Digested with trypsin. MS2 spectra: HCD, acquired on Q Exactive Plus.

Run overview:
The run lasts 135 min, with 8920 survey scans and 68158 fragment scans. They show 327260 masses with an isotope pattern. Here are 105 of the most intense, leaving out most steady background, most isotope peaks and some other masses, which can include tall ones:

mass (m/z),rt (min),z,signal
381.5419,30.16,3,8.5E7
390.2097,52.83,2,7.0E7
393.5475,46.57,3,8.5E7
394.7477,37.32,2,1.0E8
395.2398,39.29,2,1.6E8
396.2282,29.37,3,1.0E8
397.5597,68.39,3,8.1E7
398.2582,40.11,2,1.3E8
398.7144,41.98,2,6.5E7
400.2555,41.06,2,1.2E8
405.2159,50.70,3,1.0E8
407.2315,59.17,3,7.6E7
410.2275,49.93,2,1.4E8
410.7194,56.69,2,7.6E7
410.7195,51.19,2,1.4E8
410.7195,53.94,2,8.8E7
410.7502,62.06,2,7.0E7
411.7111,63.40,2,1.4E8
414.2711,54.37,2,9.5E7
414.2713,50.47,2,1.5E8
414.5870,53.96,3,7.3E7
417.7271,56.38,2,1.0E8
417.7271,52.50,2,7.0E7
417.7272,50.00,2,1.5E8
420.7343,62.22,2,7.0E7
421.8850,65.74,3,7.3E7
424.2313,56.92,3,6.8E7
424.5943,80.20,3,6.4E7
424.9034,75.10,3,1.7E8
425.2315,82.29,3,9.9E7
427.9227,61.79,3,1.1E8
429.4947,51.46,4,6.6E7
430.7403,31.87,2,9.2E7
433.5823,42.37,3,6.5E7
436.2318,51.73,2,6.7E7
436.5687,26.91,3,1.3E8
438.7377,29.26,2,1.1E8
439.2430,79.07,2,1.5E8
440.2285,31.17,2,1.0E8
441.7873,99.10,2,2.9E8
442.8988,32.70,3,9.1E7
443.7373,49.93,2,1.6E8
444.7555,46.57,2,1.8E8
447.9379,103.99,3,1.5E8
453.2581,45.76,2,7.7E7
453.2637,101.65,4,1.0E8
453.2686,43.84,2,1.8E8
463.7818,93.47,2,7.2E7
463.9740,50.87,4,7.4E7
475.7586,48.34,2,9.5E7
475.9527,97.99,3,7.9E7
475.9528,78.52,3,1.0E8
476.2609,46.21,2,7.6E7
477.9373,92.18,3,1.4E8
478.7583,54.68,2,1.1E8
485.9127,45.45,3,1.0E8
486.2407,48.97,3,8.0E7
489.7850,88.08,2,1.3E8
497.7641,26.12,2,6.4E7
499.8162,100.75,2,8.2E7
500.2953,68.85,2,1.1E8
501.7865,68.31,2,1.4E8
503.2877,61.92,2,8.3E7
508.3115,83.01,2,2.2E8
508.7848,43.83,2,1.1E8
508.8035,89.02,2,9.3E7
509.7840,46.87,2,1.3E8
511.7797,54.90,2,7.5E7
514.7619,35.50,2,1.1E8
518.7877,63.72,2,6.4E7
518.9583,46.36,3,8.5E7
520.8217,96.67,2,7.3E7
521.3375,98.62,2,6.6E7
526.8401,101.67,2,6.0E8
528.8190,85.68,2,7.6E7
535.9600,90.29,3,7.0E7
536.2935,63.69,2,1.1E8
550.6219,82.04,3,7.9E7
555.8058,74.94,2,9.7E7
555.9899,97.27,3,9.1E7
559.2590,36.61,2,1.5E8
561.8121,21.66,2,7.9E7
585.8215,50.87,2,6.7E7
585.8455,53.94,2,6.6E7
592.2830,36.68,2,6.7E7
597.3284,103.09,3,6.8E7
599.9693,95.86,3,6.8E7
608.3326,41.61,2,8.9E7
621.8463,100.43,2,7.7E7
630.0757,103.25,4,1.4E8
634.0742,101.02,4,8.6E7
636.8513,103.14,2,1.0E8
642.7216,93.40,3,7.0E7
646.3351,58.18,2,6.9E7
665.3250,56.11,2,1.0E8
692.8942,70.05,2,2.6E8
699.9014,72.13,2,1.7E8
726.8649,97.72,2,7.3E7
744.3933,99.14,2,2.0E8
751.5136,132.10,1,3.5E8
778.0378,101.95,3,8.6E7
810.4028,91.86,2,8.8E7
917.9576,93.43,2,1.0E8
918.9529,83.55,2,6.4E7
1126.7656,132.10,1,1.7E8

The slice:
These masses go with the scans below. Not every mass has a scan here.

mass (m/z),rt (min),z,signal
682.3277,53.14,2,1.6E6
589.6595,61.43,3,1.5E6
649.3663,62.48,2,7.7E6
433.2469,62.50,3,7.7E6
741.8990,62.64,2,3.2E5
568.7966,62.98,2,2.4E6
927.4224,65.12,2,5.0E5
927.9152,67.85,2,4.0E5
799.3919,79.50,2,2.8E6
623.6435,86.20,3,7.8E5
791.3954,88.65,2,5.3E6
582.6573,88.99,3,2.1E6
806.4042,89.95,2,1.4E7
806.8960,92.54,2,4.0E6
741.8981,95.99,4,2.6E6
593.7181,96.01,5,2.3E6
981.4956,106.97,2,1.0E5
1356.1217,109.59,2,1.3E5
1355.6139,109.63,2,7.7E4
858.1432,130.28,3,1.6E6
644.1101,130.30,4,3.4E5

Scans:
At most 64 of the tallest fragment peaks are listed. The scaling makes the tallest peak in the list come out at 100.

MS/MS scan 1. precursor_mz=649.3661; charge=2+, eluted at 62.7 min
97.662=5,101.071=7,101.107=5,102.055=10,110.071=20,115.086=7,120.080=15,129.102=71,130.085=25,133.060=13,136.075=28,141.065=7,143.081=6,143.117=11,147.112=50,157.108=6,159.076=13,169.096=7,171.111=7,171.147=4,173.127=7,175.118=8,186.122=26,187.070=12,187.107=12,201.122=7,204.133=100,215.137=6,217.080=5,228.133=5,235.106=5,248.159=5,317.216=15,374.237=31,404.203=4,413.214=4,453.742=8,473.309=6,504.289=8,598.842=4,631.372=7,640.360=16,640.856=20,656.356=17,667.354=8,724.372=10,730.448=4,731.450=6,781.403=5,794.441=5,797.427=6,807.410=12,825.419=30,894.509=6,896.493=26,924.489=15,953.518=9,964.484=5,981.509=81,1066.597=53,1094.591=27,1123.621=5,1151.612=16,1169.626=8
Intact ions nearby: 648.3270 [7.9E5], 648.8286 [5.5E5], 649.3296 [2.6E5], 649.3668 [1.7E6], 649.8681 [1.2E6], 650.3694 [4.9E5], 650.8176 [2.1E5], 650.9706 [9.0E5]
Peptide call: RTFVYGTVGIGK
Confidence: almost certain
Peak annotations:
97.662=5 "n/a",101.071=7 "n/a",101.107=5 "immonium K",102.055=10 "n/a",110.071=20 "n/a",115.086=7 "n/a",120.080=15 "immonium F",129.102=71 "y1-H2O",130.085=25 "y1-NH3",133.060=13 "n/a",136.075=28 "immonium Y",141.065=7 "int GT-H2O",143.081=6 "n/a",143.117=11 "int GI-CO",147.112=50 "y1",157.108=6 "n/a",159.076=13 "int GT",169.096=7 "n/a",171.111=7 "int GI",171.147=4 "n/a",173.127=7 "int TV-CO",175.118=8 "n/a",186.122=26 "y2-H2O",187.070=12 "n/a",187.107=12 "y2-NH3",201.122=7 "int TV",204.133=100 "y2",215.137=6 "n/a",217.080=5 "n/a",228.133=5 "int GIG",235.106=5 "n/a",248.159=5 "n/a",317.216=15 "y3",374.237=31 "y4",404.203=4 "n/a",413.214=4 "b7^2+",453.742=8 "b8-H2O^2+",473.309=6 "y5",504.289=8 "b4",598.842=4 "n/a",631.372=7 "y7",640.360=16 "prec-H2O^2+",640.856=20 "prec-NH3^2+",656.356=17 "n/a",667.354=8 "b5",724.372=10 "b6",730.448=4 "n/a",731.450=6 "n/a",781.403=5 "n/a",794.441=5 "y8",797.427=6 "a7",807.410=12 "b7-H2O",825.419=30 "b7",894.509=6 "n/a",896.493=26 "a8",924.489=15 "b8",953.518=9 "a9",964.484=5 "b9-NH3",981.509=81 "b9",1066.597=53 "a10",1094.591=27 "b10",1123.621=5 "a11",1151.612=16 "b11",1169.626=8 "n/a"

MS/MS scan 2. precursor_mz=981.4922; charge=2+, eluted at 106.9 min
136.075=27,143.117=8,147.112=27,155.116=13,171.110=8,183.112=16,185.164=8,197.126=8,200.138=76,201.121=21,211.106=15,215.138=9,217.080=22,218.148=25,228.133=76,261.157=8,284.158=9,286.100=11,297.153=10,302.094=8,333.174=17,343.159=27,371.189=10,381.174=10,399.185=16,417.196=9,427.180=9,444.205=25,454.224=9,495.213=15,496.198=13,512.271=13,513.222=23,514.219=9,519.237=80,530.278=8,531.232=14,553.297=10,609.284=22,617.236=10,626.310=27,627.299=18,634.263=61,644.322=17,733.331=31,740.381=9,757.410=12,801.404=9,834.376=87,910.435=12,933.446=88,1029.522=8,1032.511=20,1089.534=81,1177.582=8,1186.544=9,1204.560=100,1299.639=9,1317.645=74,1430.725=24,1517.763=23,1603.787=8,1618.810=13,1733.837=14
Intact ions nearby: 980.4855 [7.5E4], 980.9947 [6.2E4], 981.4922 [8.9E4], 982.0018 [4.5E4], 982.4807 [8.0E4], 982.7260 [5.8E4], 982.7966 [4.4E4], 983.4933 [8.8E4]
Peptide call: NLDTSLLDGVVTVDGEDAK at M+1
Confidence: almost certain
Peak annotations:
136.075=27 "n/a",143.117=8 "n/a",147.112=27 "y1",155.116=13 "n/a",171.110=8 "n/a",183.112=16 "n/a",185.164=8 "n/a",197.126=8 "n/a",200.138=76 "a2",201.121=21 "y2-NH3",211.106=15 "b2-NH3",215.138=9 "n/a",217.080=22 "int DT",218.148=25 "y2",228.133=76 "b2",261.157=8 "n/a",284.158=9 "n/a",286.100=11 "n/a",297.153=10 "n/a",302.094=8 "int DGE",333.174=17 "y3",343.159=27 "b3",371.189=10 "int DGVV",381.174=10 "n/a",399.185=16 "n/a",417.196=9 "int LDTS",427.180=9 "b4-NH3",444.205=25 "b4",454.224=9 "n/a",495.213=15 "n/a",496.198=13 "n/a",512.271=13 "n/a",513.222=23 "b5-H2O",514.219=9 "n/a",519.237=80 "y5",530.278=8 "n/a",531.232=14 "b5",553.297=10 "n/a",609.284=22 "n/a",617.236=10 "y6-NH3",626.310=27 "b6-H2O",627.299=18 "b6-NH3",634.263=61 "y6",644.322=17 "b6",733.331=31 "y7",740.381=9 "b7-NH3",757.410=12 "b7",801.404=9 "n/a",834.376=87 "y8",910.435=12 "n/a",933.446=88 "y9",1029.522=8 "n/a",1032.511=20 "y10",1089.534=81 "y11",1177.582=8 "n/a",1186.544=9 "y12-H2O",1204.560=100 "y12",1299.639=9 "y13-H2O",1317.645=74 "y13",1430.725=24 "y14",1517.763=23 "y15",1603.787=8 "n/a",1618.810=13 "y16",1733.837=14 "y17"

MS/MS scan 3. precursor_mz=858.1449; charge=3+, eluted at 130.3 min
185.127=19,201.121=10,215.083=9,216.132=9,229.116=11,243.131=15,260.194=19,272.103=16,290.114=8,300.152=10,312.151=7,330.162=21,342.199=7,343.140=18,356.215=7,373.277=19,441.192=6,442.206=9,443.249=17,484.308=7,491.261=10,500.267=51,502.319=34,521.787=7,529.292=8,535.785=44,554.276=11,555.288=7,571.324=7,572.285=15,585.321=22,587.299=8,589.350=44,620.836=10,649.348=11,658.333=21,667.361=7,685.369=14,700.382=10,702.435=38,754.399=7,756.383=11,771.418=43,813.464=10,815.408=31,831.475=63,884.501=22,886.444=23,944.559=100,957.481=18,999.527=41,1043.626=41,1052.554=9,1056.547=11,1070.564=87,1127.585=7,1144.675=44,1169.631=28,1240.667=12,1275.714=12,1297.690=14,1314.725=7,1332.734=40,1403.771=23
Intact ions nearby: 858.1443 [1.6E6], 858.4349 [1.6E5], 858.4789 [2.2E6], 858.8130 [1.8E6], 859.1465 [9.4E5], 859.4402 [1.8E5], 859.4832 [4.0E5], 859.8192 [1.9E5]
Peptide call: ALSKEEILDAVAGMTVLELSELIK
Confidence: almost certain
Peak annotations:
185.127=19 "b2",201.121=10 "int LS",215.083=9 "n/a",216.132=9 "int SK",229.116=11 "int LD",243.131=15 "int EI",260.194=19 "y2",272.103=16 "int GMT-H2O",290.114=8 "int GMT",300.152=10 "int LDA",312.151=7 "int ELS-H2O",330.162=21 "int ELS",342.199=7 "int ILD",343.140=18 "n/a",356.215=7 "int EIL",373.277=19 "y3",441.192=6 "n/a",442.206=9 "n/a",443.249=17 "int TVLE",484.308=7 "y4-H2O",491.261=10 "b9-H2O^2+",500.267=51 "b9^2+",502.319=34 "y4",521.787=7 "n/a",529.292=8 "b5",535.785=44 "b10^2+",554.276=11 "n/a",555.288=7 "n/a",571.324=7 "n/a",572.285=15 "n/a",585.321=22 "b11^2+",587.299=8 "n/a",589.350=44 "y5",620.836=10 "b12^2+",649.348=11 "b13^2+",658.333=21 "b6",667.361=7 "n/a",685.369=14 "n/a",700.382=10 "n/a",702.435=38 "y6",754.399=7 "b7-NH3",756.383=11 "b15-H2O^2+",771.418=43 "b7",813.464=10 "y7-H2O",815.408=31 "n/a",831.475=63 "y7",884.501=22 "b8",886.444=23 "n/a",944.559=100 "y8",957.481=18 "n/a",999.527=41 "b9",1043.626=41 "y9",1052.554=9 "b10-H2O",1056.547=11 "n/a",1070.564=87 "b10",1127.585=7 "n/a",1144.675=44 "y10",1169.631=28 "b11",1240.667=12 "b12",1275.714=12 "y11",1297.690=14 "b13",1314.725=7 "y12-H2O",1332.734=40 "y12",1403.771=23 "y13"

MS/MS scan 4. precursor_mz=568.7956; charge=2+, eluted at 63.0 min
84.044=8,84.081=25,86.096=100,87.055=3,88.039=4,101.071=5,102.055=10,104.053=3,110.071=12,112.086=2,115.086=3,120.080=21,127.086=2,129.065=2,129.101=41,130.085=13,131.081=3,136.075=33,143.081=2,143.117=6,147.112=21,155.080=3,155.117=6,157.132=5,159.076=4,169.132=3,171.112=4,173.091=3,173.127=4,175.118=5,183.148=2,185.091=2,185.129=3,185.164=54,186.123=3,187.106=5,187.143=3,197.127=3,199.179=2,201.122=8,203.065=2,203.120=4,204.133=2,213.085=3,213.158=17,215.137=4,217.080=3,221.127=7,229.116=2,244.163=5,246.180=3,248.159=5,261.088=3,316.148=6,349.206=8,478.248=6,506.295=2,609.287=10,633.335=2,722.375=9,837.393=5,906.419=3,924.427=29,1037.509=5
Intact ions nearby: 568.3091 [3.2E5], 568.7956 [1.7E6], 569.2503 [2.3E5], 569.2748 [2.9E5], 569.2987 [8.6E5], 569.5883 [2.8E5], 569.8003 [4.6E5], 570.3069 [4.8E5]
Peptide call: VLSN[Deamidated]IMETTK
Confidence: almost certain
Peak annotations:
84.044=8 "immonium E-H2O",84.081=25 "immonium K-NH3",86.096=100 "immonium L/I",87.055=3 "n/a",88.039=4 "n/a",101.071=5 "n/a",102.055=10 "immonium E",104.053=3 "immonium M",110.071=12 "n/a",112.086=2 "n/a",115.086=3 "n/a",120.080=21 "n/a",127.086=2 "n/a",129.065=2 "n/a",129.101=41 "y1-H2O",130.085=13 "y1-NH3",131.081=3 "n/a",136.075=33 "n/a",143.081=2 "n/a",143.117=6 "n/a",147.112=21 "y1",155.080=3 "n/a",155.117=6 "n/a",157.132=5 "n/a",159.076=4 "n/a",169.132=3 "n/a",171.112=4 "n/a",173.091=3 "n/a",173.127=4 "int LS-CO",175.118=5 "n/a",183.148=2 "n/a",185.091=2 "n/a",185.129=3 "n/a",185.164=54 "a2",186.123=3 "n/a",187.106=5 "n/a",187.143=3 "n/a",197.127=3 "n/a",199.179=2 "n/a",201.122=8 "int LS",203.065=2 "int SN[Deamidated]",203.120=4 "n/a",204.133=2 "n/a",213.085=3 "n/a",213.158=17 "b2",215.137=4 "n/a",217.080=3 "n/a",221.127=7 "n/a",229.116=2 "int N[Deamidated]I",244.163=5 "n/a",246.180=3 "n/a",248.159=5 "y2",261.088=3 "int ME",316.148=6 "int LSN[Deamidated]",349.206=8 "y3",478.248=6 "y4",506.295=2 "n/a",609.287=10 "y5",633.335=2 "n/a",722.375=9 "y6",837.393=5 "y7",906.419=3 "y8-H2O",924.427=29 "y8",1037.509=5 "y9"

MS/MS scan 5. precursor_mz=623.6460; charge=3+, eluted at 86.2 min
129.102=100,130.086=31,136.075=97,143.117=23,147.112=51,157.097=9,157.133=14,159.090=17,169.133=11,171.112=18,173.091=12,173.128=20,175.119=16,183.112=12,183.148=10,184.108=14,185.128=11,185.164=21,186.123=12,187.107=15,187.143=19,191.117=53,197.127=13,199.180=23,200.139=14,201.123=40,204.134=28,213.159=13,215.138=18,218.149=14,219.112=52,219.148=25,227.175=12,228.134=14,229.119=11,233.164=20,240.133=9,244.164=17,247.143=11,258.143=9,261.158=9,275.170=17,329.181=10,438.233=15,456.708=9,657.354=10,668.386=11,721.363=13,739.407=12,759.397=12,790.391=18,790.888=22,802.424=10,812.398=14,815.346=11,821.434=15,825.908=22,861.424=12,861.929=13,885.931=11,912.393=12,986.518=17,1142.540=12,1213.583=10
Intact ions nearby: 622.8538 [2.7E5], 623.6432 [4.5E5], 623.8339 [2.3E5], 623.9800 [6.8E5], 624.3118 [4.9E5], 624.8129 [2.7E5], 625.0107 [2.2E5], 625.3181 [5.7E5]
Peptide call: FAAPVREVSPFN[Deamidated]DYAGK
Confidence: highly likely
Peak annotations:
129.102=100 "y1-H2O",130.086=31 "y1-NH3",136.075=97 "immonium Y",143.117=23 "n/a",147.112=51 "y1",157.097=9 "n/a",157.133=14 "n/a",159.090=17 "n/a",169.133=11 "n/a",171.112=18 "n/a",173.091=12 "n/a",173.128=20 "n/a",175.119=16 "n/a",183.112=12 "n/a",183.148=10 "n/a",184.108=14 "n/a",185.128=11 "n/a",185.164=21 "n/a",186.123=12 "y2-H2O",187.107=15 "y2-NH3",187.143=19 "n/a",191.117=53 "a2",197.127=13 "n/a",199.180=23 "n/a",200.139=14 "n/a",201.123=40 "n/a",204.134=28 "y2",213.159=13 "n/a",215.138=18 "n/a",218.149=14 "n/a",219.112=52 "b2",219.148=25 "n/a",227.175=12 "n/a",228.134=14 "n/a",229.119=11 "n/a",233.164=20 "n/a",240.133=9 "int AAP",244.164=17 "n/a",247.143=11 "n/a",258.143=9 "y3-NH3",261.158=9 "n/a",275.170=17 "y3",329.181=10 "n/a",438.233=15 "y4",456.708=9 "y8^2+",657.354=10 "n/a",668.386=11 "n/a",721.363=13 "n/a",739.407=12 "n/a",759.397=12 "n/a",790.391=18 "y14^2+",790.888=22 "y14^2+ isotope",802.424=10 "n/a",812.398=14 "n/a",815.346=11 "y7",821.434=15 "n/a",825.908=22 "y15^2+",861.424=12 "y16^2+",861.929=13 "y16^2+ isotope",885.931=11 "n/a",912.393=12 "n/a",986.518=17 "n/a",1142.540=12 "n/a",1213.583=10 "n/a"

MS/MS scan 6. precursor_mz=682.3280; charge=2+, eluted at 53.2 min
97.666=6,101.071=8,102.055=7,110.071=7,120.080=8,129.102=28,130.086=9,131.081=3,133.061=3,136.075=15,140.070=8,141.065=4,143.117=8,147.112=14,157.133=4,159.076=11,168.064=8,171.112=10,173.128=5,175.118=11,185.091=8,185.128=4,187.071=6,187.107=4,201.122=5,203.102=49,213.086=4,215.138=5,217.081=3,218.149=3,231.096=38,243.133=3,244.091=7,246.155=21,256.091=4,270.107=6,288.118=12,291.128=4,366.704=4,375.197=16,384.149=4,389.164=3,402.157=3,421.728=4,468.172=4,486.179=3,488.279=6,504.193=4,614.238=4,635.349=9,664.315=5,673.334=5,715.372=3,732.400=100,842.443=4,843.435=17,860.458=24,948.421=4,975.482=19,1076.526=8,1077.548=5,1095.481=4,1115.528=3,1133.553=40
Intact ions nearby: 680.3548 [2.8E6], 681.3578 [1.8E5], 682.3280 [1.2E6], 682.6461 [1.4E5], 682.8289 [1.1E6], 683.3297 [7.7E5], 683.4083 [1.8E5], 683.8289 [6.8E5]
Peptide call: TEGTDQPFIEAR
Confidence: almost certain
Peak annotations:
97.666=6 "n/a",101.071=8 "immonium Q",102.055=7 "immonium E",110.071=7 "n/a",120.080=8 "immonium F",129.102=28 "n/a",130.086=9 "n/a",131.081=3 "int GT-CO",133.061=3 "n/a",136.075=15 "n/a",140.070=8 "n/a",141.065=4 "int GT-H2O",143.117=8 "n/a",147.112=14 "n/a",157.133=4 "n/a",159.076=11 "int GT",168.064=8 "n/a",171.112=10 "n/a",173.128=5 "n/a",175.118=11 "y1",185.091=8 "n/a",185.128=4 "n/a",187.071=6 "int EG",187.107=4 "n/a",201.122=5 "n/a",203.102=49 "a2",213.086=4 "b2-H2O",215.138=5 "int IE-CO",217.081=3 "int TD",218.149=3 "n/a",231.096=38 "b2",243.133=3 "int IE",244.091=7 "int DQ",246.155=21 "y2",256.091=4 "n/a",270.107=6 "b3-H2O",288.118=12 "b3",291.128=4 "n/a",366.704=4 "y6^2+",375.197=16 "y3",384.149=4 "n/a",389.164=3 "b4",402.157=3 "int GTDQ",421.728=4 "y7-H2O^2+",468.172=4 "n/a",486.179=3 "b5-H2O",488.279=6 "y4",504.193=4 "b5",614.238=4 "b6-H2O",635.349=9 "y5",664.315=5 "n/a",673.334=5 "n/a",715.372=3 "y6-NH3",732.400=100 "y6",842.443=4 "y7-H2O",843.435=17 "y7-NH3",860.458=24 "y7",948.421=4 "n/a",975.482=19 "y8",1076.526=8 "y9",1077.548=5 "n/a",1095.481=4 "n/a",1115.528=3 "n/a",1133.553=40 "y10"

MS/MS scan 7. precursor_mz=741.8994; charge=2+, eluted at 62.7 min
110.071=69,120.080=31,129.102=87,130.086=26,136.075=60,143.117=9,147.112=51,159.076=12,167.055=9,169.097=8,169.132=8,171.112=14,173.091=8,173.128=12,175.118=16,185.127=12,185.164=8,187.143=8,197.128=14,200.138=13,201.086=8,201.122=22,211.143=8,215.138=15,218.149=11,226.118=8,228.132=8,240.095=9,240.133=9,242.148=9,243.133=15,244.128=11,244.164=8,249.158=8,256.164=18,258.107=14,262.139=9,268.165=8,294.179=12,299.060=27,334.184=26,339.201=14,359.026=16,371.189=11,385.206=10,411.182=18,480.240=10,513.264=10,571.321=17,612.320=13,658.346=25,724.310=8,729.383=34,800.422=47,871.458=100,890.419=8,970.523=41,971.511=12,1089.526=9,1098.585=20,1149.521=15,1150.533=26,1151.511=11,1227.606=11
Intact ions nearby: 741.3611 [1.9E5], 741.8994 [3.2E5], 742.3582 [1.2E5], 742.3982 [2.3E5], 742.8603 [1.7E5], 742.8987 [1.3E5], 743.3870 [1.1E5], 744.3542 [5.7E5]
Peptide call: AAIEQVAAASPEVAR
Confidence: almost certain
Peak annotations:
110.071=69 "n/a",120.080=31 "n/a",129.102=87 "n/a",130.086=26 "n/a",136.075=60 "n/a",143.117=9 "n/a",147.112=51 "n/a",159.076=12 "n/a",167.055=9 "n/a",169.097=8 "n/a",169.132=8 "n/a",171.112=14 "n/a",173.091=8 "n/a",173.128=12 "n/a",175.118=16 "y1",185.127=12 "n/a",185.164=8 "n/a",187.143=8 "n/a",197.128=14 "n/a",200.138=13 "n/a",201.086=8 "n/a",201.122=22 "n/a",211.143=8 "n/a",215.138=15 "n/a",218.149=11 "n/a",226.118=8 "n/a",228.132=8 "n/a",240.095=9 "n/a",240.133=9 "n/a",242.148=9 "int VAA",243.133=15 "n/a",244.128=11 "n/a",244.164=8 "n/a",249.158=8 "n/a",256.164=18 "b3",258.107=14 "n/a",262.139=9 "n/a",268.165=8 "n/a",294.179=12 "n/a",299.060=27 "n/a",334.184=26 "n/a",339.201=14 "n/a",359.026=16 "n/a",371.189=11 "int IEQ",385.206=10 "b4",411.182=18 "n/a",480.240=10 "n/a",513.264=10 "b5",571.321=17 "y5",612.320=13 "n/a",658.346=25 "y6",724.310=8 "n/a",729.383=34 "y7",800.422=47 "y8",871.458=100 "y9",890.419=8 "n/a",970.523=41 "y10",971.511=12 "n/a",1089.526=9 "n/a",1098.585=20 "y11",1149.521=15 "n/a",1150.533=26 "n/a",1151.511=11 "n/a",1227.606=11 "n/a"

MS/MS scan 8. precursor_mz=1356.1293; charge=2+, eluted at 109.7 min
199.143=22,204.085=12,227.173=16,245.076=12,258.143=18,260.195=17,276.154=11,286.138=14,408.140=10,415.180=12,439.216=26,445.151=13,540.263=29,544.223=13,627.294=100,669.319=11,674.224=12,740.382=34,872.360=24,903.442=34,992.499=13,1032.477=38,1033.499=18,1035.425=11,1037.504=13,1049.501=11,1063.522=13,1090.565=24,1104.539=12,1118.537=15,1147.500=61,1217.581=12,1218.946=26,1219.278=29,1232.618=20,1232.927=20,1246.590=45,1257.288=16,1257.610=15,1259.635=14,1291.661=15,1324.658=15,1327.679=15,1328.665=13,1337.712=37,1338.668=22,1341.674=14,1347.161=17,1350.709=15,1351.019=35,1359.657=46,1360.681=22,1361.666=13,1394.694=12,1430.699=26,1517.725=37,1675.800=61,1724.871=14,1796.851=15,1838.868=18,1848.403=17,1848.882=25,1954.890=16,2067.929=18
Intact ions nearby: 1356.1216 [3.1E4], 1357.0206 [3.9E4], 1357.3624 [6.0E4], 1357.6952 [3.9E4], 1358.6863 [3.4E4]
Peptide call: VVADEENDYGTSALVDEYISTYEK at M+1
Confidence: highly likely
Peak annotations:
199.143=22 "b2",204.085=12 "n/a",227.173=16 "n/a",245.076=12 "int DE",258.143=18 "y2-H2O",260.195=17 "n/a",276.154=11 "y2",286.138=14 "int VAD",408.140=10 "int DEY",415.180=12 "int VADE",439.216=26 "y3",445.151=13 "int ADEE",540.263=29 "y4",544.223=13 "n/a",627.294=100 "y5",669.319=11 "n/a",674.224=12 "n/a",740.382=34 "y6",872.360=24 "b8",903.442=34 "y7",992.499=13 "n/a",1032.477=38 "y8",1033.499=18 "n/a",1035.425=11 "b9",1037.504=13 "n/a",1049.501=11 "n/a",1063.522=13 "n/a",1090.565=24 "n/a",1104.539=12 "n/a",1118.537=15 "n/a",1147.500=61 "y9",1217.581=12 "n/a",1218.946=26 "n/a",1219.278=29 "n/a",1232.618=20 "n/a",1232.927=20 "n/a",1246.590=45 "y10",1257.288=16 "n/a",1257.610=15 "n/a",1259.635=14 "n/a",1291.661=15 "n/a",1324.658=15 "n/a",1327.679=15 "n/a",1328.665=13 "n/a",1337.712=37 "n/a",1338.668=22 "n/a",1341.674=14 "n/a",1347.161=17 "n/a",1350.709=15 "n/a",1351.019=35 "n/a",1359.657=46 "y11",1360.681=22 "n/a",1361.666=13 "n/a",1394.694=12 "n/a",1430.699=26 "y12",1517.725=37 "y13",1675.800=61 "y15",1724.871=14 "n/a",1796.851=15 "n/a",1838.868=18 "y16",1848.403=17 "n/a",1848.882=25 "n/a",1954.890=16 "n/a",2067.929=18 "y18"

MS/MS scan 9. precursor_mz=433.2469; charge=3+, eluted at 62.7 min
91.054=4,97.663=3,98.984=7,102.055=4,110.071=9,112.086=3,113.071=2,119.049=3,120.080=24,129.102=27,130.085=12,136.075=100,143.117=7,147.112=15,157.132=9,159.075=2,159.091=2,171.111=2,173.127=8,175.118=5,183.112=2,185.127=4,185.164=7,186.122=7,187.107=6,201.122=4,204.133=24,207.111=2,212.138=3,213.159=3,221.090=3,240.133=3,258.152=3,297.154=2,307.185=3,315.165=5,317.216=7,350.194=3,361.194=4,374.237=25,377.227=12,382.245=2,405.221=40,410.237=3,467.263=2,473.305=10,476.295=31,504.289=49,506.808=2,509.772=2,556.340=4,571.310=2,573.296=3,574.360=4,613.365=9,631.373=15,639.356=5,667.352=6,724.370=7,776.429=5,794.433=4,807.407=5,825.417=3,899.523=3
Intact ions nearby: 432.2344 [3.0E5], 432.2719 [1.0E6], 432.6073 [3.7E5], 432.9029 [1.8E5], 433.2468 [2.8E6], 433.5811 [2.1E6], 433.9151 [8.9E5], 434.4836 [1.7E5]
Same neutral mass as scan 1, at another charge and at about the same time. The peaks in common include that scan's b7, y1, y2, y3, y4, y5, y7 and y8.
Peptide call: RTFVYGTVGIGK
Confidence: almost certain
Peak annotations:
91.054=4 "n/a",97.663=3 "n/a",98.984=7 "n/a",102.055=4 "n/a",110.071=9 "n/a",112.086=3 "immonium R-NH3",113.071=2 "n/a",119.049=3 "n/a",120.080=24 "immonium F",129.102=27 "y1-H2O",130.085=12 "y1-NH3",136.075=100 "immonium Y",143.117=7 "int GI-CO",147.112=15 "y1",157.132=9 "n/a",159.075=2 "int GT",159.091=2 "n/a",171.111=2 "int GI",173.127=8 "int TV-CO",175.118=5 "n/a",183.112=2 "int TV-H2O",185.127=4 "n/a",185.164=7 "n/a",186.122=7 "y2-H2O",187.107=6 "y2-NH3",201.122=4 "int TV",204.133=24 "y2",207.111=2 "n/a",212.138=3 "n/a",213.159=3 "n/a",221.090=3 "int YG",240.133=3 "n/a",258.152=3 "b2",297.154=2 "n/a",307.185=3 "y7-H2O^2+",315.165=5 "int GTVG",317.216=7 "y3",350.194=3 "n/a",361.194=4 "n/a",374.237=25 "y4",377.227=12 "a3",382.245=2 "n/a",405.221=40 "b3",410.237=3 "n/a",467.263=2 "n/a",473.305=10 "y5",476.295=31 "a4",504.289=49 "b4",506.808=2 "n/a",509.772=2 "n/a",556.340=4 "y6-H2O",571.310=2 "y11^2+",573.296=3 "n/a",574.360=4 "n/a",613.365=9 "y7-H2O",631.373=15 "y7",639.356=5 "a5",667.352=6 "b5",724.370=7 "b6",776.429=5 "y8-H2O",794.433=4 "y8",807.407=5 "b7-H2O",825.417=3 "b7",899.523=3 "n/a"

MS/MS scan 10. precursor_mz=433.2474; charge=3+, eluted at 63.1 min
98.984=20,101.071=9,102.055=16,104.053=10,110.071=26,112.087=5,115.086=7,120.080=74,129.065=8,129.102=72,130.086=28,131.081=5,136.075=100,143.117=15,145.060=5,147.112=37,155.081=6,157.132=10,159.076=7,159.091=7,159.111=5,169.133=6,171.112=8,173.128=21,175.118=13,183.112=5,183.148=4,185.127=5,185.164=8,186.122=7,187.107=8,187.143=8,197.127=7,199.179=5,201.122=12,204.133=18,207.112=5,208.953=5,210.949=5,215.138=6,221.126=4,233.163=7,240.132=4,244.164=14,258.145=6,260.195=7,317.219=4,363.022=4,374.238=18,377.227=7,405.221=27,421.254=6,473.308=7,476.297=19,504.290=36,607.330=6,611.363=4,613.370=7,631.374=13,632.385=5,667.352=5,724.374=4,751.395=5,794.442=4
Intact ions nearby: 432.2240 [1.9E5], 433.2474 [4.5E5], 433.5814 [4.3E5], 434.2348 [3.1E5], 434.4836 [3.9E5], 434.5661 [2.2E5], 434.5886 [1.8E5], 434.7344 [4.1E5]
Same precursor as scan 9 and at about the same time. Shared peaks include scan 9's b6, y1, y2, y3, y4, y5, y7 and y8.
Peptide call: RTFVYGTVGIGK
Confidence: almost certain
Peak annotations:
98.984=20 "n/a",101.071=9 "n/a",102.055=16 "n/a",104.053=10 "n/a",110.071=26 "n/a",112.087=5 "immonium R-NH3",115.086=7 "n/a",120.080=74 "immonium F",129.065=8 "n/a",129.102=72 "y1-H2O",130.086=28 "y1-NH3",131.081=5 "int GT-CO",136.075=100 "immonium Y",143.117=15 "int GI-CO",145.060=5 "n/a",147.112=37 "y1",155.081=6 "n/a",157.132=10 "n/a",159.076=7 "int GT",159.091=7 "n/a",159.111=5 "y3^2+",169.133=6 "n/a",171.112=8 "int GI",173.128=21 "int TV-CO",175.118=13 "n/a",183.112=5 "int TV-H2O",183.148=4 "n/a",185.127=5 "n/a",185.164=8 "n/a",186.122=7 "y2-H2O",187.107=8 "y2-NH3",187.143=8 "n/a",197.127=7 "n/a",199.179=5 "n/a",201.122=12 "int TV",204.133=18 "y2",207.112=5 "n/a",208.953=5 "n/a",210.949=5 "n/a",215.138=6 "n/a",221.126=4 "n/a",233.163=7 "n/a",240.132=4 "int GTV-H2O",244.164=14 "n/a",258.145=6 "int GTV",260.195=7 "n/a",317.219=4 "y3",363.022=4 "n/a",374.238=18 "y4",377.227=7 "a3",405.221=27 "b3",421.254=6 "n/a",473.308=7 "y5",476.297=19 "a4",504.290=36 "b4",607.330=6 "n/a",611.363=4 "n/a",613.370=7 "y7-H2O",631.374=13 "y7",632.385=5 "n/a",667.352=5 "b5",724.374=4 "b6",751.395=5 "n/a",794.442=4 "y8"

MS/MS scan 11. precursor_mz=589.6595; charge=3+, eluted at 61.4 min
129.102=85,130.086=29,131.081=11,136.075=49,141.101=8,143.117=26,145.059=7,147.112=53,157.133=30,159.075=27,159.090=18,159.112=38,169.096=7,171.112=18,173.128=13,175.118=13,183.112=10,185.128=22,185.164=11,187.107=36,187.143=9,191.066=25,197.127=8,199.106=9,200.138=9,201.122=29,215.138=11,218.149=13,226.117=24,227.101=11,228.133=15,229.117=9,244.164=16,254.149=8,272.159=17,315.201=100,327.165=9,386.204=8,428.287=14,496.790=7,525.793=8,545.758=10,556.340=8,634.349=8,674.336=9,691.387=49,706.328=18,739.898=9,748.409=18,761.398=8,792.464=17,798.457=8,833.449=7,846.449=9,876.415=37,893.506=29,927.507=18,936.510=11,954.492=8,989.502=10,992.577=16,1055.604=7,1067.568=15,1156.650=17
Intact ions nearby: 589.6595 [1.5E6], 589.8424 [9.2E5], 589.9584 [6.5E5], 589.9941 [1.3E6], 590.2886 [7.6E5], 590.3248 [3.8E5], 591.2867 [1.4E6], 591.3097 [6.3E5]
Peptide call: TGINPQTKEEIQIPAK
Confidence: almost certain
Peak annotations:
129.102=85 "y1-H2O",130.086=29 "y1-NH3",131.081=11 "a2",136.075=49 "n/a",141.101=8 "n/a",143.117=26 "n/a",145.059=7 "n/a",147.112=53 "y1",157.133=30 "n/a",159.075=27 "b2",159.090=18 "n/a",159.112=38 "n/a",169.096=7 "n/a",171.112=18 "n/a",173.128=13 "n/a",175.118=13 "n/a",183.112=10 "n/a",185.128=22 "n/a",185.164=11 "n/a",187.107=36 "n/a",187.143=9 "n/a",191.066=25 "n/a",197.127=8 "n/a",199.106=9 "n/a",200.138=9 "y2-H2O",201.122=29 "y2-NH3",215.138=11 "n/a",218.149=13 "y2",226.117=24 "n/a",227.101=11 "n/a",228.133=15 "n/a",229.117=9 "n/a",244.164=16 "a3",254.149=8 "b3-H2O",272.159=17 "b3",315.201=100 "y3",327.165=9 "int PQT",386.204=8 "b4",428.287=14 "y4",496.790=7 "n/a",525.793=8 "n/a",545.758=10 "n/a",556.340=8 "y5",634.349=8 "y11-NH3^2+",674.336=9 "n/a",691.387=49 "y12^2+",706.328=18 "n/a",739.898=9 "y13-NH3^2+",748.409=18 "y13^2+",761.398=8 "n/a",792.464=17 "n/a",798.457=8 "y7",833.449=7 "y15^2+",846.449=9 "n/a",876.415=37 "n/a",893.506=29 "n/a",927.507=18 "y8",936.510=11 "n/a",954.492=8 "n/a",989.502=10 "n/a",992.577=16 "n/a",1055.604=7 "y9",1067.568=15 "n/a",1156.650=17 "y10"

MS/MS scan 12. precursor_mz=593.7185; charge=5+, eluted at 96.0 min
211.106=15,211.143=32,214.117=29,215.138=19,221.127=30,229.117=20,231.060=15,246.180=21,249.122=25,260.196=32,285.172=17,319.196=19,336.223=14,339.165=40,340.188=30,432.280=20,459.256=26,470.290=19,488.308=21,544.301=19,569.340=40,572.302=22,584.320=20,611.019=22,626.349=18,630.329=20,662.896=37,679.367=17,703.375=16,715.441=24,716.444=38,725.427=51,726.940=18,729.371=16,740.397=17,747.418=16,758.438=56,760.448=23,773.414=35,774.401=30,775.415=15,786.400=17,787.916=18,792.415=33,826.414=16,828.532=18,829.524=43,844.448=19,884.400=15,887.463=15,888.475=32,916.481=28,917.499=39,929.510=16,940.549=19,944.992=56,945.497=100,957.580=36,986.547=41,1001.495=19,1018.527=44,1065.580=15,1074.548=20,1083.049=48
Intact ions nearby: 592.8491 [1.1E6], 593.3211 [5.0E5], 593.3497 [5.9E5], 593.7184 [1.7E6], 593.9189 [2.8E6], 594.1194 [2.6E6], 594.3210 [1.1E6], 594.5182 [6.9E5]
Peptide call: GVFTGKPLEFGGSLARTEATGYGVHLTAK
Confidence: highly likely
Peak annotations:
211.106=15 "n/a",211.143=32 "n/a",214.117=29 "n/a",215.138=19 "n/a",221.127=30 "n/a",229.117=20 "n/a",231.060=15 "n/a",246.180=21 "n/a",249.122=25 "n/a",260.196=32 "n/a",285.172=17 "y5^2+",319.196=19 "y3",336.223=14 "n/a",339.165=40 "n/a",340.188=30 "int PLE",432.280=20 "y4",459.256=26 "n/a",470.290=19 "n/a",488.308=21 "n/a",544.301=19 "n/a",569.340=40 "y5",572.302=22 "n/a",584.320=20 "n/a",611.019=22 "n/a",626.349=18 "n/a",630.329=20 "y19^3+",662.896=37 "n/a",679.367=17 "n/a",703.375=16 "n/a",715.441=24 "n/a",716.444=38 "n/a",725.427=51 "y7",726.940=18 "n/a",729.371=16 "n/a",740.397=17 "n/a",747.418=16 "n/a",758.438=56 "n/a",760.448=23 "n/a",773.414=35 "n/a",774.401=30 "n/a",775.415=15 "n/a",786.400=17 "n/a",787.916=18 "y15^2+",792.415=33 "y23^3+",826.414=16 "n/a",828.532=18 "n/a",829.524=43 "n/a",844.448=19 "y16^2+",884.400=15 "n/a",887.463=15 "n/a",888.475=32 "n/a",916.481=28 "y18^2+",917.499=39 "n/a",929.510=16 "b9",940.549=19 "n/a",944.992=56 "y19^2+",945.497=100 "y9",957.580=36 "n/a",986.547=41 "n/a",1001.495=19 "n/a",1018.527=44 "y20^2+",1065.580=15 "n/a",1074.548=20 "y21-NH3^2+",1083.049=48 "y21^2+"

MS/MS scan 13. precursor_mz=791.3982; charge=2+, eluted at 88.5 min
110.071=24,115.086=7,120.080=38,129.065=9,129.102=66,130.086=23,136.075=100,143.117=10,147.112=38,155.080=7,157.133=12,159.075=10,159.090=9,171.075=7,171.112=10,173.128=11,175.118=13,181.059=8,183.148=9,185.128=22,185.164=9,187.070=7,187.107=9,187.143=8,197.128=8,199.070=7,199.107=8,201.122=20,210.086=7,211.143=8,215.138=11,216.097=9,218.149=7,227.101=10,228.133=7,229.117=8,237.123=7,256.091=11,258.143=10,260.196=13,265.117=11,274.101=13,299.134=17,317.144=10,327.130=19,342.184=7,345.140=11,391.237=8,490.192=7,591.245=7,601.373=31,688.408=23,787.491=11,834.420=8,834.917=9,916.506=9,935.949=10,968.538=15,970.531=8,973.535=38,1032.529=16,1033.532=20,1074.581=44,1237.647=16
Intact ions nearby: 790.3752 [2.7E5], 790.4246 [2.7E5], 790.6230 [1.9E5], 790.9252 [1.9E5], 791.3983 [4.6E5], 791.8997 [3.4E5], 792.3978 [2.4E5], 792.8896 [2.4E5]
Peptide call: ESGAYTGEVSPLMLK
Confidence: almost certain
Peak annotations:
110.071=24 "n/a",115.086=7 "n/a",120.080=38 "n/a",129.065=9 "int GA",129.102=66 "y1-H2O",130.086=23 "y1-NH3",136.075=100 "immonium Y",143.117=10 "n/a",147.112=38 "y1",155.080=7 "n/a",157.133=12 "n/a",159.075=10 "int TG",159.090=9 "n/a",171.075=7 "n/a",171.112=10 "n/a",173.128=11 "n/a",175.118=13 "n/a",181.059=8 "n/a",183.148=9 "int PL-CO",185.128=22 "n/a",185.164=9 "n/a",187.070=7 "int GE",187.107=9 "int VS",187.143=8 "n/a",197.128=8 "n/a",199.070=7 "b2-H2O",199.107=8 "n/a",201.122=20 "int EV-CO",210.086=7 "n/a",211.143=8 "int PL",215.138=11 "n/a",216.097=9 "int SGA",218.149=7 "n/a",227.101=10 "n/a",228.133=7 "n/a",229.117=8 "int EV",237.123=7 "int YT-CO",256.091=11 "b3-H2O",258.143=10 "n/a",260.196=13 "y2",265.117=11 "int YT",274.101=13 "b3",299.134=17 "n/a",317.144=10 "a4",327.130=19 "b4-H2O",342.184=7 "int PLM",345.140=11 "b4",391.237=8 "y3",490.192=7 "b5-H2O",591.245=7 "b6-H2O",601.373=31 "y5",688.408=23 "y6",787.491=11 "n/a",834.420=8 "n/a",834.917=9 "n/a",916.506=9 "y8",935.949=10 "n/a",968.538=15 "n/a",970.531=8 "n/a",973.535=38 "y9",1032.529=16 "n/a",1033.532=20 "n/a",1074.581=44 "y10",1237.647=16 "y11"

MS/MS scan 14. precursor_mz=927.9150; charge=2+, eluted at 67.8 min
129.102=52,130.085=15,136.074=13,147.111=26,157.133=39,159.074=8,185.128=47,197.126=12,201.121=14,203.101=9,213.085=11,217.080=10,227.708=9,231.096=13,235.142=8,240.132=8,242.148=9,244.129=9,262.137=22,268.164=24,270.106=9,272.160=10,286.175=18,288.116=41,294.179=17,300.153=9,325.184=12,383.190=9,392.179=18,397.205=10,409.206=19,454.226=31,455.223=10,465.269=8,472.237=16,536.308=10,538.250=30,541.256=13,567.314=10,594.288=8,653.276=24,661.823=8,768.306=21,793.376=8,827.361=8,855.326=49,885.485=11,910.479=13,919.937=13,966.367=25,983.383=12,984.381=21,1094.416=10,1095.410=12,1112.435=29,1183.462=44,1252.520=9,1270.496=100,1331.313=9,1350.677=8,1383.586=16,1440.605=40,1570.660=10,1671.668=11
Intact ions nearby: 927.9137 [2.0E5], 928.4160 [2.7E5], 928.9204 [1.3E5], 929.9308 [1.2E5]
Peptide call: ALTEGLSAQQ[Deamidated]SDDEFN[Deamidated]K
Confidence: more likely than not
Runners-up: ALTEGLSAQ[Deamidated]QSDDEFN[Deamidated]K, less likely
Same sequence; the site is what is uncertain.
Peak annotations for the leading candidate:
129.102=52 "y1-H2O",130.085=15 "y1-NH3",136.074=13 "n/a",147.111=26 "y1",157.133=39 "a2",159.074=8 "int SA",185.128=47 "b2",197.126=12 "n/a",201.121=14 "int LS",203.101=9 "int TE-CO",213.085=11 "int TE-H2O",217.080=10 "int Q[Deamidated]S",227.708=9 "n/a",231.096=13 "int TE",235.142=8 "n/a",240.132=8 "n/a",242.148=9 "n/a",244.129=9 "y2-H2O",262.137=22 "y2",268.164=24 "b3-H2O",270.106=9 "int TEG-H2O",272.160=10 "int LSA",286.175=18 "b3",288.116=41 "int TEG",294.179=17 "n/a",300.153=9 "int EGL",325.184=12 "n/a",383.190=9 "n/a",392.179=18 "y3-NH3",397.205=10 "b4-H2O",409.206=19 "y3",454.226=31 "b5-H2O",455.223=10 "n/a",465.269=8 "n/a",472.237=16 "b5",536.308=10 "n/a",538.250=30 "y4",541.256=13 "n/a",567.314=10 "b6-H2O",594.288=8 "n/a",653.276=24 "y5",661.823=8 "n/a",768.306=21 "y6",793.376=8 "n/a",827.361=8 "n/a",855.326=49 "y7",885.485=11 "n/a",910.479=13 "n/a",919.937=13 "n/a",966.367=25 "y8-H2O",983.383=12 "n/a",984.381=21 "y8",1094.416=10 "y9-H2O",1095.410=12 "y9-NH3",1112.435=29 "y9",1183.462=44 "y10",1252.520=9 "n/a",1270.496=100 "y11",1331.313=9 "n/a",1350.677=8 "n/a",1383.586=16 "y12",1440.605=40 "y13",1570.660=10 "n/a",1671.668=11 "n/a"

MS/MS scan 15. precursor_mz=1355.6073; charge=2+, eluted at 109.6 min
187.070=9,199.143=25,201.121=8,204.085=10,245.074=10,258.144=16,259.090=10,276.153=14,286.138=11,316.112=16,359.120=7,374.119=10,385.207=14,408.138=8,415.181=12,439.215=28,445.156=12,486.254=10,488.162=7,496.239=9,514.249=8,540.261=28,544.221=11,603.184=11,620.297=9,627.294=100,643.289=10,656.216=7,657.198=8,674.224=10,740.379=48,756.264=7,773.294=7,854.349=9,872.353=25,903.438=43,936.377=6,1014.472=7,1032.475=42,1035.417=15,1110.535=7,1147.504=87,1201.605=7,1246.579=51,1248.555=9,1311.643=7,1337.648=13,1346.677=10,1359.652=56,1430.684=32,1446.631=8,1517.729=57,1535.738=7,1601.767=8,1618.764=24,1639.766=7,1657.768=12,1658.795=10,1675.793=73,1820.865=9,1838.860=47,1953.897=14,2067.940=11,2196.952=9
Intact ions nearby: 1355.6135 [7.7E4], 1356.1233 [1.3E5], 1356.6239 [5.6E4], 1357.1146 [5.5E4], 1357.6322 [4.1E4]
Peptide call: VVADEENDYGTSALVDEYISTYEK
Confidence: highly likely
Peak annotations:
187.070=9 "int AD",199.143=25 "b2",201.121=8 "int IS",204.085=10 "n/a",245.074=10 "int DE",258.144=16 "y2-H2O",259.090=10 "int EE",276.153=14 "y2",286.138=11 "int VAD",316.112=16 "int ADE",359.120=7 "n/a",374.119=10 "int DEE",385.207=14 "b4",408.138=8 "int DEY",415.181=12 "int VADE",439.215=28 "y3",445.156=12 "int ADEE",486.254=10 "a5",488.162=7 "int DEEN",496.239=9 "b5-H2O",514.249=8 "b5",540.261=28 "y4",544.221=11 "n/a",603.184=11 "n/a",620.297=9 "n/a",627.294=100 "y5",643.289=10 "b6",656.216=7 "n/a",657.198=8 "n/a",674.224=10 "n/a",740.379=48 "y6",756.264=7 "n/a",773.294=7 "n/a",854.349=9 "b8-H2O",872.353=25 "b8",903.438=43 "y7",936.377=6 "n/a",1014.472=7 "y8-H2O",1032.475=42 "y8",1035.417=15 "b9",1110.535=7 "n/a",1147.504=87 "y9",1201.605=7 "n/a",1246.579=51 "y10",1248.555=9 "n/a",1311.643=7 "n/a",1337.648=13 "n/a",1346.677=10 "n/a",1359.652=56 "y11",1430.684=32 "y12",1446.631=8 "b14-H2O",1517.729=57 "y13",1535.738=7 "n/a",1601.767=8 "y14-NH3",1618.764=24 "y14",1639.766=7 "n/a",1657.768=12 "y15-H2O",1658.795=10 "y15-NH3",1675.793=73 "y15",1820.865=9 "y16-H2O",1838.860=47 "y16",1953.897=14 "y17",2067.940=11 "y18",2196.952=9 "y19"

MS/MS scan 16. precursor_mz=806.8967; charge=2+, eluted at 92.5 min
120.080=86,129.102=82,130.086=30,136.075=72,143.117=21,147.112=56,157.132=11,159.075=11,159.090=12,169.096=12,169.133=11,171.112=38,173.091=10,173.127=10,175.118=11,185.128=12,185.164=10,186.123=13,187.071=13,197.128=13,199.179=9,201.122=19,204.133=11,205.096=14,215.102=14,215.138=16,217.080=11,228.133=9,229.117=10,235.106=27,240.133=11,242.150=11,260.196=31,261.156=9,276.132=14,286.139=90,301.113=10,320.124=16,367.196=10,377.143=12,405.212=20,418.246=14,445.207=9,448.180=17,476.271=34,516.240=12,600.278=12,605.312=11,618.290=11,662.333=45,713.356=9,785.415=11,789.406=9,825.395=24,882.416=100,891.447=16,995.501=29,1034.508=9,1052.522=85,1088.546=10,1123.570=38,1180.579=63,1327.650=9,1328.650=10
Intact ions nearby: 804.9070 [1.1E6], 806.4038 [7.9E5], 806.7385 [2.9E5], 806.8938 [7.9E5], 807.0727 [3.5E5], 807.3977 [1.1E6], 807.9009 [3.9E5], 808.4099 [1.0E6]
Peptide call: LGDFGAGLGYGQ[Deamidated]SELK
Confidence: almost certain
Peak annotations:
120.080=86 "immonium F",129.102=82 "y1-H2O",130.086=30 "y1-NH3",136.075=72 "immonium Y",143.117=21 "a2",147.112=56 "y1",157.132=11 "n/a",159.075=11 "int GQ[Deamidated]-CO",159.090=12 "n/a",169.096=12 "n/a",169.133=11 "n/a",171.112=38 "b2",173.091=10 "n/a",173.127=10 "n/a",175.118=11 "n/a",185.128=12 "n/a",185.164=10 "n/a",186.123=13 "n/a",187.071=13 "int GQ[Deamidated]",197.128=13 "n/a",199.179=9 "n/a",201.122=19 "n/a",204.133=11 "n/a",205.096=14 "int FG",215.102=14 "n/a",215.138=16 "n/a",217.080=11 "int Q[Deamidated]S",228.133=9 "int GLG",229.117=10 "n/a",235.106=27 "n/a",240.133=11 "n/a",242.150=11 "int AGL",260.196=31 "y2",261.156=9 "n/a",276.132=14 "int FGA",286.139=90 "b3",301.113=10 "n/a",320.124=16 "int GDF",367.196=10 "n/a",377.143=12 "int GDFG",405.212=20 "n/a",418.246=14 "n/a",445.207=9 "n/a",448.180=17 "n/a",476.271=34 "y4",516.240=12 "n/a",600.278=12 "b7-H2O",605.312=11 "y5",618.290=11 "b7",662.333=45 "y6",713.356=9 "b8-H2O",785.415=11 "n/a",789.406=9 "n/a",825.395=24 "y7",882.416=100 "y8",891.447=16 "n/a",995.501=29 "y9",1034.508=9 "y10-H2O",1052.522=85 "y10",1088.546=10 "n/a",1123.570=38 "n/a",1180.579=63 "y12",1327.650=9 "y13",1328.650=10 "y13 isotope"

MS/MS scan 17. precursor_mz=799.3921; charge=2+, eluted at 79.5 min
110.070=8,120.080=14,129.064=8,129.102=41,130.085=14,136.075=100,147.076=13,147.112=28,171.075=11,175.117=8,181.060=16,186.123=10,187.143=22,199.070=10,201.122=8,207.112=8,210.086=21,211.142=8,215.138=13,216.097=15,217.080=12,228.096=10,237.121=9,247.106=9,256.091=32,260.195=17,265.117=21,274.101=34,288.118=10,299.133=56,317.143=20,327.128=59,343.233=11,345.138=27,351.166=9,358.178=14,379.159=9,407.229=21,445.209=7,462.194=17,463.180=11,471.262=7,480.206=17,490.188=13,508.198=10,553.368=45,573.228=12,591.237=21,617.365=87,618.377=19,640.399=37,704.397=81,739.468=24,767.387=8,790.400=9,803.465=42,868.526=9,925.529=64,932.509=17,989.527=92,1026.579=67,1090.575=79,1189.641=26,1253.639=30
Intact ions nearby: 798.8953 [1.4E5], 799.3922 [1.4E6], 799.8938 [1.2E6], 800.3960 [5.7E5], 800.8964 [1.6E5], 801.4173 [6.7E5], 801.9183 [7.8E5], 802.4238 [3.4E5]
Relative to scan 13, the neutral mass is about 15.99 Da heavier. Shared peaks include that scan's b3, b4, y1 and y2. Moved by the same mass: that scan's y3 to 407.229, y5 to 617.365, y6 to 704.397, y8 to 932.509, y9 to 989.527.
Peptide call: ESGAYTGEVSPLM[Oxidation]LK
Confidence: almost certain
Peak annotations:
110.070=8 "n/a",120.080=14 "n/a",129.064=8 "int GA",129.102=41 "y1-H2O",130.085=14 "y1-NH3",136.075=100 "immonium Y",147.076=13 "n/a",147.112=28 "y1",171.075=11 "n/a",175.117=8 "n/a",181.060=16 "n/a",186.123=10 "n/a",187.143=22 "n/a",199.070=10 "b2-H2O",201.122=8 "n/a",207.112=8 "n/a",210.086=21 "n/a",211.142=8 "int PL",215.138=13 "n/a",216.097=15 "int SGA",217.080=12 "b2",228.096=10 "n/a",237.121=9 "int YT-CO",247.106=9 "int YT-H2O",256.091=32 "b3-H2O",260.195=17 "y2",265.117=21 "int YT",274.101=34 "b3",288.118=10 "int TGE",299.133=56 "n/a",317.143=20 "a4",327.128=59 "b4-H2O",343.233=11 "y3-CH4SO",345.138=27 "b4",351.166=9 "n/a",358.178=14 "int PLM[Oxidation]",379.159=9 "int SGAY",407.229=21 "y3",445.209=7 "int SPLM[Oxidation]",462.194=17 "n/a",463.180=11 "n/a",471.262=7 "int PLM[Oxidation]L",480.206=17 "a5",490.188=13 "b5-H2O",508.198=10 "b5",553.368=45 "y5-CH4SO",573.228=12 "n/a",591.237=21 "b6-H2O",617.365=87 "y5",618.377=19 "n/a",640.399=37 "y6-CH4SO",704.397=81 "y6",739.468=24 "y7-CH4SO",767.387=8 "prec-CH4SO^2+",790.400=9 "n/a",803.465=42 "y7",868.526=9 "n/a",925.529=64 "y9-CH4SO",932.509=17 "y8",989.527=92 "y9",1026.579=67 "y10-CH4SO",1090.575=79 "y10",1189.641=26 "y11-CH4SO",1253.639=30 "y11"

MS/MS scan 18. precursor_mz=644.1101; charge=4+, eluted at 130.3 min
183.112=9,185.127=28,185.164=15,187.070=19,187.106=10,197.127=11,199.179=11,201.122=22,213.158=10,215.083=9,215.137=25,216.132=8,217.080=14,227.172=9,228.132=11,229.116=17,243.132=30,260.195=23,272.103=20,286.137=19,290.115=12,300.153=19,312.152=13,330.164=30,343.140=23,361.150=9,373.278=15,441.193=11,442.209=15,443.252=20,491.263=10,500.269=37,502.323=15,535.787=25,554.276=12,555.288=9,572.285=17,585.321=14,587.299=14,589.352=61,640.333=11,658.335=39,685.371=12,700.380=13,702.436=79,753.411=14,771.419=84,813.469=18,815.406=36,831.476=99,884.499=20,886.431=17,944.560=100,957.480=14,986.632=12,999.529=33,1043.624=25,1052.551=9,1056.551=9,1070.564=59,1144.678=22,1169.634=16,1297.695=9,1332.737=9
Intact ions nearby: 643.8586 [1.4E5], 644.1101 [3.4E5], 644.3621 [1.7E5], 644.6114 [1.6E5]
Peptide call: ALSKEEILDAVAGMTVLELSELIK at M+1
Confidence: almost certain
Peak annotations:
183.112=9 "int LS-H2O",185.127=28 "b2",185.164=15 "int VL-CO",187.070=19 "int DA",187.106=10 "n/a",197.127=11 "n/a",199.179=11 "int IL-CO",201.122=22 "int LS",213.158=10 "int VL",215.083=9 "n/a",215.137=25 "int EI-CO",216.132=8 "int SK",217.080=14 "int SE",227.172=9 "int IL",228.132=11 "int VAG",229.116=17 "int LD",243.132=30 "int EI",260.195=23 "y2",272.103=20 "int GMT-H2O",286.137=19 "int DAV",290.115=12 "int GMT",300.153=19 "int LDA",312.152=13 "int ELS-H2O",330.164=30 "int ELS",343.140=23 "n/a",361.150=9 "int AGMT",373.278=15 "y3",441.193=11 "n/a",442.209=15 "n/a",443.252=20 "n/a",491.263=10 "b9-H2O^2+",500.269=37 "b9^2+",502.323=15 "y4",535.787=25 "b10^2+",554.276=12 "n/a",555.288=9 "n/a",572.285=17 "n/a",585.321=14 "b11^2+",587.299=14 "n/a",589.352=61 "y5",640.333=11 "n/a",658.335=39 "b6",685.371=12 "n/a",700.380=13 "n/a",702.436=79 "y6",753.411=14 "b7-H2O",771.419=84 "b7",813.469=18 "y7-H2O",815.406=36 "n/a",831.476=99 "y7",884.499=20 "b8",886.431=17 "n/a",944.560=100 "y8",957.480=14 "n/a",986.632=12 "n/a",999.529=33 "b9",1043.624=25 "y9",1052.551=9 "b10-H2O",1056.551=9 "n/a",1070.564=59 "b10",1144.678=22 "y10",1169.634=16 "b11",1297.695=9 "b13",1332.737=9 "y12"

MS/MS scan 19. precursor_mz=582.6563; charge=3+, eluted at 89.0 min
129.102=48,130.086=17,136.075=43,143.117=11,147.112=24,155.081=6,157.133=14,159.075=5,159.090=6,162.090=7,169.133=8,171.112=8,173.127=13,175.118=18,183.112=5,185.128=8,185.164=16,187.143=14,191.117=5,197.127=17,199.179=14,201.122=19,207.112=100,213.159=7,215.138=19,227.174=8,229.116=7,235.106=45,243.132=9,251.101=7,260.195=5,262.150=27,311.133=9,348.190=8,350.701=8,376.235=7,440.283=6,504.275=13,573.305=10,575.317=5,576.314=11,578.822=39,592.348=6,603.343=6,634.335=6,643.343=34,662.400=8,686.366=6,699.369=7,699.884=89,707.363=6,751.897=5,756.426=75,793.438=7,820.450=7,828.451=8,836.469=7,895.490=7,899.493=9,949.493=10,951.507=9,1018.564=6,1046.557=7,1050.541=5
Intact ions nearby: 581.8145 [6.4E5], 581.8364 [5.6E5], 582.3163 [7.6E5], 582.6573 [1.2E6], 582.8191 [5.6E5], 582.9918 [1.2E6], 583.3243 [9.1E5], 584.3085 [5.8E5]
Peptide call: unidentified

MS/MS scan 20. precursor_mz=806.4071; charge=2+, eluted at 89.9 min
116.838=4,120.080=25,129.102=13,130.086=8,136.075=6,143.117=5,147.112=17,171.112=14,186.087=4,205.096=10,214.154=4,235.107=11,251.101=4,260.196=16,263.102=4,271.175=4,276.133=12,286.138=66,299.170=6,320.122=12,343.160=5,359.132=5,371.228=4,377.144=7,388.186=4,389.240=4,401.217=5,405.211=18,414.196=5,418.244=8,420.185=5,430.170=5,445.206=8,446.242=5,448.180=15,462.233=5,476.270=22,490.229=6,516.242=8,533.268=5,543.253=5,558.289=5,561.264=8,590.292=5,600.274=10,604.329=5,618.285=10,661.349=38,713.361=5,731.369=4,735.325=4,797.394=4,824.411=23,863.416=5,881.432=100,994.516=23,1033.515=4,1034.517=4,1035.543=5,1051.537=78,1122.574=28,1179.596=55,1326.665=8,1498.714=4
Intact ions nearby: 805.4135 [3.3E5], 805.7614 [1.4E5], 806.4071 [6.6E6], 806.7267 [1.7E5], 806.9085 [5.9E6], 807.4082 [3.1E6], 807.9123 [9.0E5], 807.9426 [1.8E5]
Relative to scan 16, this peptide measures about 0.98 Da lighter. Recurring here: that scan's b2, b3, b7, y1, y2 and y4. Moved by the same mass: that scan's y5 to 604.329, y6 to 661.349, y7 to 824.411, y8 to 881.432, y9 to 994.516.
Peptide call: LGDFGAGLGYGQSELK
Confidence: almost certain
Peak annotations:
116.838=4 "n/a",120.080=25 "immonium F",129.102=13 "y1-H2O",130.086=8 "y1-NH3",136.075=6 "immonium Y",143.117=5 "a2",147.112=17 "y1",171.112=14 "b2",186.087=4 "int GQ",205.096=10 "int FG",214.154=4 "n/a",235.107=11 "int DF-CO",251.101=4 "n/a",260.196=16 "y2",263.102=4 "int DF",271.175=4 "n/a",276.133=12 "int FGA",286.138=66 "b3",299.170=6 "int GAGL",320.122=12 "int GDF",343.160=5 "n/a",359.132=5 "n/a",371.228=4 "y3-H2O",377.144=7 "int GDFG",388.186=4 "n/a",389.240=4 "y3",401.217=5 "n/a",405.211=18 "n/a",414.196=5 "n/a",418.244=8 "n/a",420.185=5 "n/a",430.170=5 "n/a",445.206=8 "n/a",446.242=5 "n/a",448.180=15 "n/a",462.233=5 "a5",476.270=22 "y4",490.229=6 "b5",516.242=8 "n/a",533.268=5 "a6",543.253=5 "b6-H2O",558.289=5 "n/a",561.264=8 "b6",590.292=5 "a7",600.274=10 "b7-H2O",604.329=5 "y5",618.285=10 "b7",661.349=38 "y6",713.361=5 "b8-H2O",731.369=4 "b8",735.325=4 "n/a",797.394=4 "prec-H2O^2+",824.411=23 "y7",863.416=5 "y8-H2O",881.432=100 "y8",994.516=23 "y9",1033.515=4 "n/a",1034.517=4 "y10-NH3",1035.543=5 "n/a",1051.537=78 "y10",1122.574=28 "y11",1179.596=55 "y12",1326.665=8 "y13",1498.714=4 "y15"

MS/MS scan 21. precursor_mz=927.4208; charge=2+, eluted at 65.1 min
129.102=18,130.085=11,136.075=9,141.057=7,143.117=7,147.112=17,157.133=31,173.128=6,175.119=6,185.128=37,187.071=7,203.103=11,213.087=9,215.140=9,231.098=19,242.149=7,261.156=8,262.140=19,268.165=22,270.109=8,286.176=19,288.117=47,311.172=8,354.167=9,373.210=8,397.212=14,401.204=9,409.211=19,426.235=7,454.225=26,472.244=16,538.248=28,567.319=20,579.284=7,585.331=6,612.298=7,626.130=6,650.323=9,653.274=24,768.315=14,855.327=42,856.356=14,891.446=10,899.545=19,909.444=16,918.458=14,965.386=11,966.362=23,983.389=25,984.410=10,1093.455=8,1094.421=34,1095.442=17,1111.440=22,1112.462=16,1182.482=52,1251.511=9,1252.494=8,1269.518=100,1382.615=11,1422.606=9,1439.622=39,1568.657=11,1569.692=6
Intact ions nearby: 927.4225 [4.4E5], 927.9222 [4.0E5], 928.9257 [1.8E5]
Peptide call: ALTEGLSAQQSDDEFN[Deamidated]K
Confidence: almost certain
Peak annotations:
129.102=18 "y1-H2O",130.085=11 "y1-NH3",136.075=9 "n/a",141.057=7 "n/a",143.117=7 "n/a",147.112=17 "y1",157.133=31 "a2",173.128=6 "n/a",175.119=6 "n/a",185.128=37 "b2",187.071=7 "int EG",203.103=11 "int TE-CO",213.087=9 "int TE-H2O",215.140=9 "int LT",231.098=19 "int TE",242.149=7 "n/a",261.156=8 "n/a",262.140=19 "y2",268.165=22 "b3-H2O",270.109=8 "int TEG-H2O",286.176=19 "b3",288.117=47 "int TEG",311.172=8 "n/a",354.167=9 "n/a",373.210=8 "n/a",397.212=14 "b4-H2O",401.204=9 "int LTEG",409.211=19 "y3",426.235=7 "n/a",454.225=26 "b5-H2O",472.244=16 "b5",538.248=28 "y4",567.319=20 "b6-H2O",579.284=7 "n/a",585.331=6 "b6",612.298=7 "n/a",626.130=6 "n/a",650.323=9 "n/a",653.274=24 "y5",768.315=14 "y6",855.327=42 "y7",856.356=14 "n/a",891.446=10 "n/a",899.545=19 "n/a",909.444=16 "n/a",918.458=14 "n/a",965.386=11 "y8-H2O",966.362=23 "y8-NH3",983.389=25 "y8",984.410=10 "n/a",1093.455=8 "y9-H2O",1094.421=34 "y9-NH3",1095.442=17 "n/a",1111.440=22 "y9",1112.462=16 "n/a",1182.482=52 "y10",1251.511=9 "y11-H2O",1252.494=8 "y11-NH3",1269.518=100 "y11",1382.615=11 "y12",1422.606=9 "y13-NH3",1439.622=39 "y13",1568.657=11 "y14",1569.692=6 "n/a"

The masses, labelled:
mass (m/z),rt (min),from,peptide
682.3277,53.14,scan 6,TEGTDQPFIEAR
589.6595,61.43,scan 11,TGINPQTKEEIQIPAK
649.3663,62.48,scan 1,RTFVYGTVGIGK
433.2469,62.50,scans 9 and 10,RTFVYGTVGIGK
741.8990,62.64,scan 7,AAIEQVAAASPEVAR
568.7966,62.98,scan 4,VLSN[Deamidated]IMETTK
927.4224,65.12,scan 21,ALTEGLSAQQSDDEFN[Deamidated]K
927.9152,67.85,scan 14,ALTEGLSAQQ[Deamidated]SDDEFN[Deamidated]K (site uncertain)
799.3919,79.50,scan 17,ESGAYTGEVSPLM[Oxidation]LK
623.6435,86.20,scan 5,FAAPVREVSPFN[Deamidated]DYAGK
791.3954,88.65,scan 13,ESGAYTGEVSPLMLK
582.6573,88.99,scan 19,no label
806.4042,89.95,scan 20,LGDFGAGLGYGQSELK
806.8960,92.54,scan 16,LGDFGAGLGYGQ[Deamidated]SELK
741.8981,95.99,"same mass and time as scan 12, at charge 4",GVFTGKPLEFGGSLARTEATGYGVHLTAK
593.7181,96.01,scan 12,GVFTGKPLEFGGSLARTEATGYGVHLTAK
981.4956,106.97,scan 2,NLDTSLLDGVVTVDGEDAK at M+1
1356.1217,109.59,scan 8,VVADEENDYGTSALVDEYISTYEK at M+1
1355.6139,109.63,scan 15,VVADEENDYGTSALVDEYISTYEK
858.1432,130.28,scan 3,ALSKEEILDAVAGMTVLELSELIK
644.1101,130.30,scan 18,ALSKEEILDAVAGMTVLELSELIK at M+1